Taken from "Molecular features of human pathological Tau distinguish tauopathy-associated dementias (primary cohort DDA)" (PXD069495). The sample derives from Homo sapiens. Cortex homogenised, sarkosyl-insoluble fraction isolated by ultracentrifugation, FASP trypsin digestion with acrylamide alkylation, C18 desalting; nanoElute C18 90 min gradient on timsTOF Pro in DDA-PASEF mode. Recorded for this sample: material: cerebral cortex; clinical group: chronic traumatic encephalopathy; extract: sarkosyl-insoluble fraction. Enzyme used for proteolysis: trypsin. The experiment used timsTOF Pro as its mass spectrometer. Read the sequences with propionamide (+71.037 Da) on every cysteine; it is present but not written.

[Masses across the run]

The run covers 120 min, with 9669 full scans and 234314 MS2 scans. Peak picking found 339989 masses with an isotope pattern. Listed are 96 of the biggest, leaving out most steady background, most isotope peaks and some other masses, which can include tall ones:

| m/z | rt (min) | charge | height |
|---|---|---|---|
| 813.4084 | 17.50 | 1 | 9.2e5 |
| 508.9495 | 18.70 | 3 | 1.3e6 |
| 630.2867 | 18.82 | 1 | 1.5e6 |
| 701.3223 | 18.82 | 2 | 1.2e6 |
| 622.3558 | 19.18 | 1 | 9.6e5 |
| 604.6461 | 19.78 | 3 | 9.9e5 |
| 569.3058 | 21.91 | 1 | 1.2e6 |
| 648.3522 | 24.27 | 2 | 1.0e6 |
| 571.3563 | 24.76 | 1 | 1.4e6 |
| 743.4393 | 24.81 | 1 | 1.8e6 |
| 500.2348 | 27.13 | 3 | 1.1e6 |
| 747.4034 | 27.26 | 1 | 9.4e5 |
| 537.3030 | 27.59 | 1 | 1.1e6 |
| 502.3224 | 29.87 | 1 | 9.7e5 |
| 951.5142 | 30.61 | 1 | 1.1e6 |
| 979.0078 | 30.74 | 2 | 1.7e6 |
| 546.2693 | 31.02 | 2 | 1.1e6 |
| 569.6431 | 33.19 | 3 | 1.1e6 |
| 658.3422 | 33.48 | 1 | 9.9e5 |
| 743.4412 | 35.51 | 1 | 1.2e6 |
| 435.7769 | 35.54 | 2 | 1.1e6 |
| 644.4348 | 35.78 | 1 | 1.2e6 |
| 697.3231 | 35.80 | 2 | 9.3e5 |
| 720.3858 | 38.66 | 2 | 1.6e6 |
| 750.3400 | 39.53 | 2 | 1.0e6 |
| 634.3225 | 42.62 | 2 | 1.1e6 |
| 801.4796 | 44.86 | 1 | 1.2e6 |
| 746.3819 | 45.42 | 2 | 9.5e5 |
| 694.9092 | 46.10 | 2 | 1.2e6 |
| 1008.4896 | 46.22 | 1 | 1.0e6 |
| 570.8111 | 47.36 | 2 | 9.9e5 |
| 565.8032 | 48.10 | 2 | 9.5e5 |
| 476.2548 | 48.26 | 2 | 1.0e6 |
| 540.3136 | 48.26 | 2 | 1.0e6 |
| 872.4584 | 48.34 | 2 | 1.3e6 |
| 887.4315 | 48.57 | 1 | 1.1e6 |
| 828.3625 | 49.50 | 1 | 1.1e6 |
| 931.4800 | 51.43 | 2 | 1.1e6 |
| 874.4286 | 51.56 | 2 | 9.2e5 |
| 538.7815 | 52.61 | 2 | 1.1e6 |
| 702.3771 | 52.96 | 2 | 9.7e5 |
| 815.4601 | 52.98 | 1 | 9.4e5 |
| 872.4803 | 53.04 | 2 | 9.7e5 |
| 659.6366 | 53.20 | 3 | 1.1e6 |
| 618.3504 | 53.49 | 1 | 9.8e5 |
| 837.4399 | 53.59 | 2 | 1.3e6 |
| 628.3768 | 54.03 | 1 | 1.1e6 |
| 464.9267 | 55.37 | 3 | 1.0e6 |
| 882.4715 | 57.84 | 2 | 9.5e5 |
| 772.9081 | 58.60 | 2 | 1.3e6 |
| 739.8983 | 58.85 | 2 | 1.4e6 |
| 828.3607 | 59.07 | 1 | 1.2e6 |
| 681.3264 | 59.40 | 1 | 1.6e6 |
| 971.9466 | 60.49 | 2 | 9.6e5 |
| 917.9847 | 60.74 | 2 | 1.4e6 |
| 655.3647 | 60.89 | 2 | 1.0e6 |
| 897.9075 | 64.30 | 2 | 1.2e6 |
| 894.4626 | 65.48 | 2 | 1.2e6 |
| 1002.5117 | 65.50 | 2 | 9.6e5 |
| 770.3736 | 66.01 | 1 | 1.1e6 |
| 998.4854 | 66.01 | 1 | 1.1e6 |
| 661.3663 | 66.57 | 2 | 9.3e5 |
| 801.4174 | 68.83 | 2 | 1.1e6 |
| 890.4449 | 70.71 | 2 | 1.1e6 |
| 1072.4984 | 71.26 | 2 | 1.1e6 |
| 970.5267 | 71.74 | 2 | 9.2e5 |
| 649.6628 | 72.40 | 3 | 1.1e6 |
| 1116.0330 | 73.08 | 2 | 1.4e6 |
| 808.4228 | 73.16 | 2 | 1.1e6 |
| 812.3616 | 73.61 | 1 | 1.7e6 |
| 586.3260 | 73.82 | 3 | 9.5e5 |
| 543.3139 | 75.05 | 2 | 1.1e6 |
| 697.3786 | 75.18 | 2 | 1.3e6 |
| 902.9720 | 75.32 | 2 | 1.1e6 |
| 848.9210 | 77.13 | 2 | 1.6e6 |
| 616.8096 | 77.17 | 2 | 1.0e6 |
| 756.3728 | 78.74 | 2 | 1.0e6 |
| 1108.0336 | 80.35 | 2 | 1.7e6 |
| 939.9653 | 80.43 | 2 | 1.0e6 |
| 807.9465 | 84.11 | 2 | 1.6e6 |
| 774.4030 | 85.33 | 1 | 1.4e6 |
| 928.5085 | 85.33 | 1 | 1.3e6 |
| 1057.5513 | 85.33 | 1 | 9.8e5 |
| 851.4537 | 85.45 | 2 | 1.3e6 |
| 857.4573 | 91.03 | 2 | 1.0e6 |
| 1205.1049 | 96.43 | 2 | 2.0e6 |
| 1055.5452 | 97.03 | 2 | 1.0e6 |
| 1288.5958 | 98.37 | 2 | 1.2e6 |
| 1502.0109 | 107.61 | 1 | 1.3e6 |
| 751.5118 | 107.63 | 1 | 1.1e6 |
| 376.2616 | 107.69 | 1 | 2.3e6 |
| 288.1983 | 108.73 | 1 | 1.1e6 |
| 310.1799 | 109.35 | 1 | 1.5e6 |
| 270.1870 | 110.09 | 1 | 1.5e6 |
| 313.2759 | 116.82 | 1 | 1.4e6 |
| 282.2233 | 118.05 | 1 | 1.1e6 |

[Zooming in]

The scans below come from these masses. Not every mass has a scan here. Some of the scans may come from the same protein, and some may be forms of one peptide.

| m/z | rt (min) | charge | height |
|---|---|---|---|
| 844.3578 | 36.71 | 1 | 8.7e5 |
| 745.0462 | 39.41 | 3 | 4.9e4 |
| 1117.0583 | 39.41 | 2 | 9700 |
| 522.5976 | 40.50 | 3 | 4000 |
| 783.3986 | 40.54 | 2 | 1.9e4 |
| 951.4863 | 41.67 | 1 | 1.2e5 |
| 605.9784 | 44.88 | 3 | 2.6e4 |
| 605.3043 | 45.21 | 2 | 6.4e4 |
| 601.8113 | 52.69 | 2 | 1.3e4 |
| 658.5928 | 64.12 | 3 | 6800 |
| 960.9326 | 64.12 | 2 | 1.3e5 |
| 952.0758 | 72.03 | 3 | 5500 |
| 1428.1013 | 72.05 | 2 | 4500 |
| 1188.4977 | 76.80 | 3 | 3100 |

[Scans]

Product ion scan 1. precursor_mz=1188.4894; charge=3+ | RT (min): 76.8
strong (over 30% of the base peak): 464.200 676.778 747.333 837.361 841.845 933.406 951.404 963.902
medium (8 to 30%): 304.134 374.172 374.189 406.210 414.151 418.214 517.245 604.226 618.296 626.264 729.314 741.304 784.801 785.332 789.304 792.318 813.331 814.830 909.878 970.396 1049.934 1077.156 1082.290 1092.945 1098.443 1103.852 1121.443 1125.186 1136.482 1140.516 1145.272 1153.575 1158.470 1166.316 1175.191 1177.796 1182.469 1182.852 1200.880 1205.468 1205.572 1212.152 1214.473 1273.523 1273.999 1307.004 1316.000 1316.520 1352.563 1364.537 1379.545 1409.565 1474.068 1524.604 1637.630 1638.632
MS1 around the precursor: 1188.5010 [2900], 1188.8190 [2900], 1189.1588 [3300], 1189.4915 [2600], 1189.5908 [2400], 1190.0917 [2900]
Leading candidate: GQPYATEWSDDESGNPFGGSETN[Deamidated]GGANPFEDDSK
Match confidence: probable, 90%
Source protein: Protein kinase C and casein kinase substrate in neurons protein 1 (PACSIN1, Q9BY11)
Marked peaks: 464.200 (y4), 837.361 (y7), 951.404 (y8), 1136.482 (y11), 626.264 (y12(2+)), 1352.563 (y13), 676.778 (y13(2+)), 741.304 (y14(2+)), 813.331 (y16(2+)), 841.845 (y17(2+)), 963.902 (y19(2+)), 1092.945 (y22(2+)), 1316.000 (y26(2+)), 517.245 (b5), 618.296 (b6), 747.333 (b7), 933.406 (b8), 1379.545 (b12), 1637.630 (b15), 1307.004 (y26-H2O(2+)), 729.314 (b7-H2O), 1182.469 (parent-H2O(3+)), 374.172 (int(PFE)), 604.226 (int(PFEDD)), 1638.632 (b15 isotope)

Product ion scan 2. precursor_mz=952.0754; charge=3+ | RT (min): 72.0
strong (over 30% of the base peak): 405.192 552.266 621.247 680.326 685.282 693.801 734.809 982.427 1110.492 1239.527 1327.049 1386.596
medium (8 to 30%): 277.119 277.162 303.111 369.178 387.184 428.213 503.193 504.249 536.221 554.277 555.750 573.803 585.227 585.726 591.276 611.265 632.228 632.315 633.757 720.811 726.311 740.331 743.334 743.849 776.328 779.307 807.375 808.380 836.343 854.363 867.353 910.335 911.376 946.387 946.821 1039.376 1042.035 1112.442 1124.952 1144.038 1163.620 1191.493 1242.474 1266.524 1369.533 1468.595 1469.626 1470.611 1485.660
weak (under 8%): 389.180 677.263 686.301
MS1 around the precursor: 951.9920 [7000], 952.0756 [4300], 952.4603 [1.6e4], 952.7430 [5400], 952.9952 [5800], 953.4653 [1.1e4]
Leading candidate: TTPQYM[Oxidation]ENMEQVFEQCQQFEEK
Match confidence: likely, 80%
Other possibilities: TTPQYMENM[Oxidation]EQVFEQCQQFEEK, unlikely, 15%
Source protein: Protein kinase C and casein kinase substrate in neurons protein 1 (PACSIN1, Q9BY11)
Marked peaks (first sequence): 405.192 (y3), 552.266 (y4), 680.326 (y5), 808.380 (y6), 982.427 (y7), 1110.492 (y8), 555.750 (y8(2+)), 1239.527 (y9), 1386.596 (y10), 693.801 (y10(2+)), 1485.660 (y11), 743.334 (y11(2+)), 807.375 (y12(2+)), 428.213 (b4), 591.276 (b5), 867.353 (b7), 1112.442 (b9), 1369.533 (b11), 1468.595 (b12), 387.184 (y3-H2O), 611.265 (y9-H2O(2+)), 685.282 (y10-NH3(2+)), 946.387 (parent-NH3(3+)), 277.119 (int(FE)), 303.111 (int(QC)), 389.180 (int(PQY)), 503.193 (int(NMEQ))

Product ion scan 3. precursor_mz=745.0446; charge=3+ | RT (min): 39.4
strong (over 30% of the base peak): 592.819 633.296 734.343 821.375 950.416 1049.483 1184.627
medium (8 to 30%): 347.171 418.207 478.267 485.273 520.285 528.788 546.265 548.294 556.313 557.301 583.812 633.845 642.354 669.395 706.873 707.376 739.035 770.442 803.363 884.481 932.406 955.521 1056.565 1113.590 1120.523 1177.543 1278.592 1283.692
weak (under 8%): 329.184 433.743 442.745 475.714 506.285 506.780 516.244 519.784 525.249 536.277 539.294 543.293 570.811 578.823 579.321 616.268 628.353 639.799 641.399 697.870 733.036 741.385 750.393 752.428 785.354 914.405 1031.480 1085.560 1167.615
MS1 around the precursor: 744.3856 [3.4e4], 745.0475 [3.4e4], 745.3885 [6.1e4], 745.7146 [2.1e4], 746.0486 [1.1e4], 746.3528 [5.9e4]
Leading candidate: KAEGVALTNATGAVESTSQAGDR
Match confidence: confident, 99%
Source protein: Protein kinase C and casein kinase substrate in neurons protein 1 (PACSIN1, Q9BY11)
Marked peaks: 347.171 (y3), 418.207 (y4), 546.265 (y5), 633.296 (y6), 734.343 (y7), 821.375 (y8), 950.416 (y9), 475.714 (y9(2+)), 1049.483 (y10), 525.249 (y10(2+)), 1120.523 (y11), 1177.543 (y12), 1278.592 (y13), 639.799 (y13(2+)), 329.184 (b3), 485.273 (b5), 556.313 (b6), 669.395 (b7), 770.442 (b8), 884.481 (b9), 442.745 (b9(2+)), 955.521 (b10), 478.267 (b10(2+)), 1056.565 (b11), 528.788 (b11(2+)), 1113.590 (b12), 557.301 (b12(2+)), 1184.627 (b13), 592.819 (b13(2+)), 1283.692 (b14), 642.354 (b14(2+)), 706.873 (b15(2+)), 750.393 (b16(2+)), 616.268 (y6-NH3), 803.363 (y8-H2O), 932.406 (y9-H2O), 1031.480 (y10-H2O), 516.244 (y10-H2O(2+)), 752.428 (b8-H2O), 433.743 (b9-H2O(2+)), 519.784 (b11-H2O(2+)), 548.294 (b12-H2O(2+)), 1167.615 (b13-NH3), 583.812 (b13-H2O(2+)), 633.845 (b14-NH3(2+)), 697.870 (b15-H2O(2+)), 741.385 (b16-H2O(2+)), 641.399 (a7), 739.035 (parent-H2O(3+)), 520.285 (b11-H2O(2+) isotope), 707.376 (b15(2+) isotope)

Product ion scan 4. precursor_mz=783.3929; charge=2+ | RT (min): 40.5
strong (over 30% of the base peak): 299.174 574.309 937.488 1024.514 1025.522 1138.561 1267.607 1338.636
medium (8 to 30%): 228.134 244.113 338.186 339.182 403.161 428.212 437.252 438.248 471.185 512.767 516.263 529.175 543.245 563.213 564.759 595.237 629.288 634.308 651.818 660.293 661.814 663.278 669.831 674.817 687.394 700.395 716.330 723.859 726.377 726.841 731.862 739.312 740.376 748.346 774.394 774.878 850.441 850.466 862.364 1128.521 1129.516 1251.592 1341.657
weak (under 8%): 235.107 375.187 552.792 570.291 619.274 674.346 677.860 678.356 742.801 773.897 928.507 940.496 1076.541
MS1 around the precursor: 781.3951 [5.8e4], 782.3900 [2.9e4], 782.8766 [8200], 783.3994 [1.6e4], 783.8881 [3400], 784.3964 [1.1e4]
Leading candidate: NLAENSSYIHVYR
Match confidence: confident, 99%
Source protein: Protein kinase C and casein kinase substrate in neurons protein 1 (PACSIN1, Q9BY11)
Marked peaks: 338.186 (y2), 437.252 (y3), 574.309 (y4), 687.394 (y5), 850.466 (y6), 937.488 (y7), 1024.514 (y8), 512.767 (y8(2+)), 1138.561 (y9), 1267.607 (y10), 634.308 (y10(2+)), 1338.636 (y11), 669.831 (y11(2+)), 726.377 (y12(2+)), 228.134 (b2), 299.174 (b3), 428.212 (b4), 629.288 (b6), 716.330 (b7), 1129.516 (b10), 862.364 (b8-NH3), 774.394 (parent-H2O(2+)), 774.878 (parent-NH3(2+)), 1025.522 (y8 isotope)

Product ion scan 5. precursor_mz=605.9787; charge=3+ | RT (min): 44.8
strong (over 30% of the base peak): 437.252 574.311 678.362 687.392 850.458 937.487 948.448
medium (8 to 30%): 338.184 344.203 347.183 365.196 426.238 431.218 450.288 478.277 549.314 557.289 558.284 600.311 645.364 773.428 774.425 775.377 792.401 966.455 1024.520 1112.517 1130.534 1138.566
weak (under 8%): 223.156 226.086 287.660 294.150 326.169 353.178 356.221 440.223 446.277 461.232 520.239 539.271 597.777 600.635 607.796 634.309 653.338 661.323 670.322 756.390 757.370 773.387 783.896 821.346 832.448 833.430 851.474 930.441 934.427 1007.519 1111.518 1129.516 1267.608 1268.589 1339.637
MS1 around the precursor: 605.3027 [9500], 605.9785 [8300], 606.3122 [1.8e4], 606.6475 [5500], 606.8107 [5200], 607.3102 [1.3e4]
Relative to scan 4, the neutral mass is about 250.14 Da heavier. Recurring here: scan 4's y4, y5, y6, y7, y8, y9, y10 and y10(2+). Moved by the same mass: scan 4's b2 to 478.277 (b4 here), b3 to 549.314 (b5 here), b4 to 678.362 (b6 here), b7 to 966.455 (b9 here).
Leading candidate: HLNLAENSSYIHVYR
Match confidence: confident, 99%
Source protein: Protein kinase C and casein kinase substrate in neurons protein 1 (PACSIN1, Q9BY11)
Marked peaks: 338.184 (y2), 437.252 (y3), 574.311 (y4), 287.660 (y4(2+)), 687.392 (y5), 344.203 (y5(2+)), 850.458 (y6), 937.487 (y7), 1024.520 (y8), 1138.566 (y9), 1267.608 (y10), 634.309 (y10(2+)), 365.196 (b3), 478.277 (b4), 549.314 (b5), 678.362 (b6), 792.401 (b7), 440.223 (b8(2+)), 966.455 (b9), 1129.516 (b10), 557.289 (y4-NH3), 833.430 (y6-NH3), 347.183 (b3-H2O), 661.323 (b6-NH3), 775.377 (b7-NH3), 431.218 (b8-H2O(2+)), 948.448 (b9-H2O), 1111.518 (b10-H2O), 1112.517 (b10-NH3), 223.156 (a2), 600.311 (parent-NH3(3+))

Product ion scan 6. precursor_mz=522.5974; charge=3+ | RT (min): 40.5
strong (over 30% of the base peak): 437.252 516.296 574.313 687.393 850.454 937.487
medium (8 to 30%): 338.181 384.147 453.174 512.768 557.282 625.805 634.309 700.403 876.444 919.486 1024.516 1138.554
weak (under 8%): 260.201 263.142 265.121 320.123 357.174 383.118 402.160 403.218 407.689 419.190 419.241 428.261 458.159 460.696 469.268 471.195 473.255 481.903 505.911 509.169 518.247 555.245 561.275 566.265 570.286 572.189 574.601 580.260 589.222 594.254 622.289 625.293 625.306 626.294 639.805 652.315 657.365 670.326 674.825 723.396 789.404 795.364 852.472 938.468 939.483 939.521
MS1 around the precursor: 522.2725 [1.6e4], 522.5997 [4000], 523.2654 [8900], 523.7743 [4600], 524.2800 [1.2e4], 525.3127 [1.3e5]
The same neutral mass as scan 4, in a different charge state and at about the same time. Recurring here: scan 4's y4, y5, y6, y7, y8, y8(2+), y9 and y10(2+).
Leading candidate: NLAENSSYIHVYR
Match confidence: confident, 99%
Source protein: Protein kinase C and casein kinase substrate in neurons protein 1 (PACSIN1, Q9BY11)
Marked peaks: 338.181 (y2), 437.252 (y3), 574.313 (y4), 687.393 (y5), 850.454 (y6), 937.487 (y7), 1024.516 (y8), 512.768 (y8(2+)), 1138.554 (y9), 634.309 (y10(2+)), 419.241 (y3-H2O), 557.282 (y4-NH3), 919.486 (y7-H2O), 561.275 (y9-NH3(2+)), 625.306 (y10-H2O(2+)), 625.805 (y10-NH3(2+)), 402.160 (int(AENS))

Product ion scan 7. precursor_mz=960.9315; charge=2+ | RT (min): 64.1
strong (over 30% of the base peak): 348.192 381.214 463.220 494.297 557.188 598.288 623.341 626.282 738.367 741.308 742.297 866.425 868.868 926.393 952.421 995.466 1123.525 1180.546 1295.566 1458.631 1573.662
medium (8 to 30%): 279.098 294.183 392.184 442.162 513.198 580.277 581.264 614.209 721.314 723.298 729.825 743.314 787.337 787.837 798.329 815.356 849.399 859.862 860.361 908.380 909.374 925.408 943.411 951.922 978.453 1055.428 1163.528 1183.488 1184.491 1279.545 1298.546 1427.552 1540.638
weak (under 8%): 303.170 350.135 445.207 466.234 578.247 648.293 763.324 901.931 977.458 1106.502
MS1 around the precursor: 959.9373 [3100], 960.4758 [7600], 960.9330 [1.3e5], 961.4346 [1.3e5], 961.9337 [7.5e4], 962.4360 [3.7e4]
Leading candidate: ALYDYDGQEQDELSFK
Match confidence: confident, 99%
Source protein: Protein kinase C and casein kinase substrate in neurons protein 1 (PACSIN1, Q9BY11)
Marked peaks: 294.183 (y2), 381.214 (y3), 494.297 (y4), 623.341 (y5), 738.367 (y6), 866.425 (y7), 995.466 (y8), 1123.525 (y9), 1180.546 (y10), 1295.566 (y11), 648.293 (y11(2+)), 1458.631 (y12), 729.825 (y12(2+)), 1573.662 (y13), 787.337 (y13(2+)), 868.868 (y14(2+)), 925.408 (y15(2+)), 348.192 (b3), 463.220 (b4), 626.282 (b5), 741.308 (b6), 798.329 (b7), 926.393 (b8), 1055.428 (b9), 1183.488 (b10), 1427.552 (b12), 1540.638 (b13), 849.399 (y7-NH3), 977.458 (y8-H2O), 978.453 (y8-NH3), 1106.502 (y9-NH3), 1163.528 (y10-NH3), 721.314 (y12-NH3(2+)), 859.862 (y14-H2O(2+)), 860.361 (y14-NH3(2+)), 445.207 (b4-H2O), 723.298 (b6-H2O), 908.380 (b8-H2O), 909.374 (b8-NH3), 598.288 (a5), 951.922 (parent-H2O(2+)), 952.421 (parent-NH3(2+)), 279.098 (int(YD)), 392.184 (int(LYD)), 442.162 (int(YDY)), 557.188 (int(YDYD)), 787.837 (y13(2+) isotope), 1184.491 (b10 isotope)

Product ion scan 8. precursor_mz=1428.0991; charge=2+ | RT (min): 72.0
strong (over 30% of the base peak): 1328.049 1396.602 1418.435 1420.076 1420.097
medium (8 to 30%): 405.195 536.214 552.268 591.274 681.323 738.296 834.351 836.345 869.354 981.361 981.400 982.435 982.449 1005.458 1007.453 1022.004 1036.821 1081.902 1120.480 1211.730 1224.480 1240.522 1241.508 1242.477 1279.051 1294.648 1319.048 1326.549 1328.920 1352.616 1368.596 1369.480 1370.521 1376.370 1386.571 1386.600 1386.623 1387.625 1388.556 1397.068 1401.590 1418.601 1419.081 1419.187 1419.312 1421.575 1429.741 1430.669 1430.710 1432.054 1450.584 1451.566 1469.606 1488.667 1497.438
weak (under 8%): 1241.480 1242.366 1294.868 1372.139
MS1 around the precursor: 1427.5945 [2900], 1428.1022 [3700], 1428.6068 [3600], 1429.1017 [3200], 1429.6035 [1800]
Leading candidate: TTPQYM[Oxidation]ENMEQ[Deamidated]VFEQCQQFEEK
Match confidence: possible, 55%
Other possibilities: TTPQYM[Oxidation]ENMEQVFEQCQQFEEK as its M+1 isotope, unlikely, 10%; TTPQYMEN[Deamidated]M[Oxidation]EQVFEQCQQFEEK, unlikely, 5%
Source protein: Protein kinase C and casein kinase substrate in neurons protein 1 (PACSIN1, Q9BY11), if the peptide is right
Marked peaks (first sequence): 405.195 (y3), 552.268 (y4), 982.435 (y7), 1386.600 (y10), 591.274 (b5), 981.400 (b8), 1241.480 (b10), 1370.521 (b11), 1469.606 (b12), 1368.596 (y10-H2O), 1451.566 (b12-H2O), 1419.081 (parent-H2O(2+))

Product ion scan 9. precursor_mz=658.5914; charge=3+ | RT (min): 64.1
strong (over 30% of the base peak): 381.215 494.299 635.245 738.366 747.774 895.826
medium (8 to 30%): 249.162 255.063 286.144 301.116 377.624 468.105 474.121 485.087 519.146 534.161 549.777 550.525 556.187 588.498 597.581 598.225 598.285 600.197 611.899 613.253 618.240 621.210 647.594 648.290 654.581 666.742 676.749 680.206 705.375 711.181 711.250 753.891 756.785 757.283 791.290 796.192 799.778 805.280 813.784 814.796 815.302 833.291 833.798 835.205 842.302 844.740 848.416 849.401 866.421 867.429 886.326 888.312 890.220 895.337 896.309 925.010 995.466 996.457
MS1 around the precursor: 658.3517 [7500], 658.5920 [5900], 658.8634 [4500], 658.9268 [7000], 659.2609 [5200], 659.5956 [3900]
Compared with scan 7, the neutral mass is about 52.90 Da heavier. The peaks in common include scan 7's y3, y4, y6, y7, y8 and y11(2+). Shifted by that mass, divided by the ion's charge: scan 7's y13(2+) to 813.784, y14(2+) to 895.337.
Leading candidate: ALYDYDGQEQDELSFK with an iron(III) ion in place of three protons (+52.911 Da) (unlocalised)
Match confidence: probable, 90%
Source protein: Protein kinase C and casein kinase substrate in neurons protein 1 (PACSIN1, Q9BY11)
Marked peaks: 381.215 (y3), 494.299 (y4), 738.366 (y6), 866.421 (y7), 995.466 (y8), 648.290 (y11(2+)), 813.784 (y13(2+)), 895.337 (y14(2+)), 848.416 (y7-H2O), 849.401 (y7-NH3), 805.280 (y13-NH3(2+)), 886.326 (y14-H2O(2+)), 301.116 (int(DGQ)), 867.429 (y7 isotope)

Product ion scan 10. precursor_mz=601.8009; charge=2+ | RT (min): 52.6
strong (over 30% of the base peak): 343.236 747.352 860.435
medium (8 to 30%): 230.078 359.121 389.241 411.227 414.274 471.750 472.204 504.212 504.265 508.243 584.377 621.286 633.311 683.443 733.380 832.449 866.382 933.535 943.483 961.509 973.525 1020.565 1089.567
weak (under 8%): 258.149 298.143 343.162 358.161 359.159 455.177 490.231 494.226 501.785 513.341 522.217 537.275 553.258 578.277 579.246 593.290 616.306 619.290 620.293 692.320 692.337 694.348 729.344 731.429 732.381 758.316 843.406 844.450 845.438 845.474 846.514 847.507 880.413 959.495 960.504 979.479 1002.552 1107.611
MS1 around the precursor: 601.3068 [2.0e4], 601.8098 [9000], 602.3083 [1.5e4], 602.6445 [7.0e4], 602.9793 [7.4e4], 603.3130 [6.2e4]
Leading candidate: N[Deamidated]NLLNEDLEK
Match confidence: possible, 55%
Other possibilities: NN[Deamidated]LLNEDLEK, possible, 40%
Source protein: Protein kinase C and casein kinase substrate in neurons protein 1 (PACSIN1, Q9BY11)
Marked peaks (first sequence): 389.241 (y3), 504.265 (y4), 633.311 (y5), 747.352 (y6), 860.435 (y7), 973.525 (y8), 230.078 (b2), 343.162 (b3), 258.149 (y2-H2O), 729.344 (y6-H2O), 843.406 (y7-NH3), 553.258 (b5-NH3), 593.290 (parent-NH3(2+)), 358.161 (int(EDL)), 359.121 (int(NED)), 472.204 (int(LNED))

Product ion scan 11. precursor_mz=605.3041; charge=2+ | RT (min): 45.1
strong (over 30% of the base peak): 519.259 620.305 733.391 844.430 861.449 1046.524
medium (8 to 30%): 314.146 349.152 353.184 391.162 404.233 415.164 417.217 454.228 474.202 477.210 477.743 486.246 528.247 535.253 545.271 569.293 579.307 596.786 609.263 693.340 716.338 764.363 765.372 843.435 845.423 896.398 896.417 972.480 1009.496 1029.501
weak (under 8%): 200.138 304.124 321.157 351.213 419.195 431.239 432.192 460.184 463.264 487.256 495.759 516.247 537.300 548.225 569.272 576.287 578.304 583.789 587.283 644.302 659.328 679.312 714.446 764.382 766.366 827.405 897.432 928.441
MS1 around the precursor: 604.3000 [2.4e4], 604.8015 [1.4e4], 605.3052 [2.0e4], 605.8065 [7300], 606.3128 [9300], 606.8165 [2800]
Leading candidate: YGQQLTDWAK
Match confidence: confident, 99%
Source protein: Protein kinase C and casein kinase substrate in neurons protein 1 (PACSIN1, Q9BY11)
Marked peaks: 404.233 (y3), 519.259 (y4), 620.305 (y5), 733.391 (y6), 861.449 (y7), 1046.524 (y9), 349.152 (b3), 477.210 (b4), 843.435 (y7-H2O), 844.430 (y7-NH3), 972.480 (y8-NH3), 1029.501 (y9-NH3), 460.184 (b4-NH3), 321.157 (a3), 596.786 (parent-NH3(2+)), 314.146 (int(GQQ)), 474.202 (int(TDWA)), 516.247 (int(LTDW))

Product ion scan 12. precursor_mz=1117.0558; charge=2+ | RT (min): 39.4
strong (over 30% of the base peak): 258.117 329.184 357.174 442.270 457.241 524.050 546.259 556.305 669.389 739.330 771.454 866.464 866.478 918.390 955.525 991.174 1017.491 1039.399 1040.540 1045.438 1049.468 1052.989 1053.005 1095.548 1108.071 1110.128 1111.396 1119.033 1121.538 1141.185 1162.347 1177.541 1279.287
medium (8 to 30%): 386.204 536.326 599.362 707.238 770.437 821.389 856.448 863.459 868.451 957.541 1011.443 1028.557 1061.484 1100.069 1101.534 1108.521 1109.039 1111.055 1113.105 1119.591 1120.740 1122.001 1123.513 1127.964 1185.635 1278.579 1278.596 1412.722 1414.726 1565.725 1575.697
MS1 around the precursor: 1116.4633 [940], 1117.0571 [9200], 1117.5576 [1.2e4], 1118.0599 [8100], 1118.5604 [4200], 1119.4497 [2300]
The same neutral mass as scan 3, at another charge and at about the same time. The peaks in common include scan 3's b7, b8, b10, y5, y8, y10, y12 and y13.
Leading candidate: KAEGVALTNATGAVESTSQAGDR
Match confidence: confident, 99%
Source protein: Protein kinase C and casein kinase substrate in neurons protein 1 (PACSIN1, Q9BY11)
Marked peaks: 546.259 (y5), 821.389 (y8), 1049.468 (y10), 1177.541 (y12), 1278.596 (y13), 1017.491 (y21(2+)), 1053.005 (y22(2+)), 329.184 (b3), 386.204 (b4), 556.305 (b6), 669.389 (b7), 770.437 (b8), 955.525 (b10), 1412.722 (b15), 866.478 (b9-H2O), 1108.071 (parent-H2O(2+)), 357.174 (int(AEGV))

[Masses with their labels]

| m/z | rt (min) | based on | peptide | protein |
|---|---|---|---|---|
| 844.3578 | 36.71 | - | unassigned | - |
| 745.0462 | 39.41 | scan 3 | KAEGVALTNATGAVESTSQAGDR | PACSIN1 |
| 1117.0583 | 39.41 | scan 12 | KAEGVALTNATGAVESTSQAGDR | PACSIN1 |
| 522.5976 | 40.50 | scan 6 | NLAENSSYIHVYR | PACSIN1 |
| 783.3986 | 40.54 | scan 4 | NLAENSSYIHVYR | PACSIN1 |
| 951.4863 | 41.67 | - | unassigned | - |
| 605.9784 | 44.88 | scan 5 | HLNLAENSSYIHVYR | PACSIN1 |
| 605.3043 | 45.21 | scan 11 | YGQQLTDWAK | PACSIN1 |
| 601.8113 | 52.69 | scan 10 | N[Deamidated]NLLNEDLEK (site uncertain) | PACSIN1 |
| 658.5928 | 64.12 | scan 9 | ALYDYDGQEQDELSFK + an iron(III) ion in place of three protons (+52.911 Da) (site open) | PACSIN1 |
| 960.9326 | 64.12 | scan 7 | ALYDYDGQEQDELSFK | PACSIN1 |
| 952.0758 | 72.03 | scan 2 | TTPQYM[Oxidation]ENMEQVFEQCQQFEEK (site uncertain) | PACSIN1 |
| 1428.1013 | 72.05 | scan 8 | TTPQYM[Oxidation]ENMEQ[Deamidated]VFEQCQQFEEK (uncertain) | PACSIN1, if the peptide is right |
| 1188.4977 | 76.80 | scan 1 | GQPYATEWSDDESGNPFGGSETN[Deamidated]GGANPFEDDSK | PACSIN1 |

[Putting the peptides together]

- Scans 1, 2, 3, 4, 5, 6, 7, 9, 10, 11 and 12: 8 peptides of Protein kinase C and casein kinase substrate in neurons protein 1 (PACSIN1, Q9BY11). These scans cover residues 56-65, 103-112, 219-240, 255-269, 322-344, 353-386 and 392-407 of its 444 residues. Scan 8 may belong here too.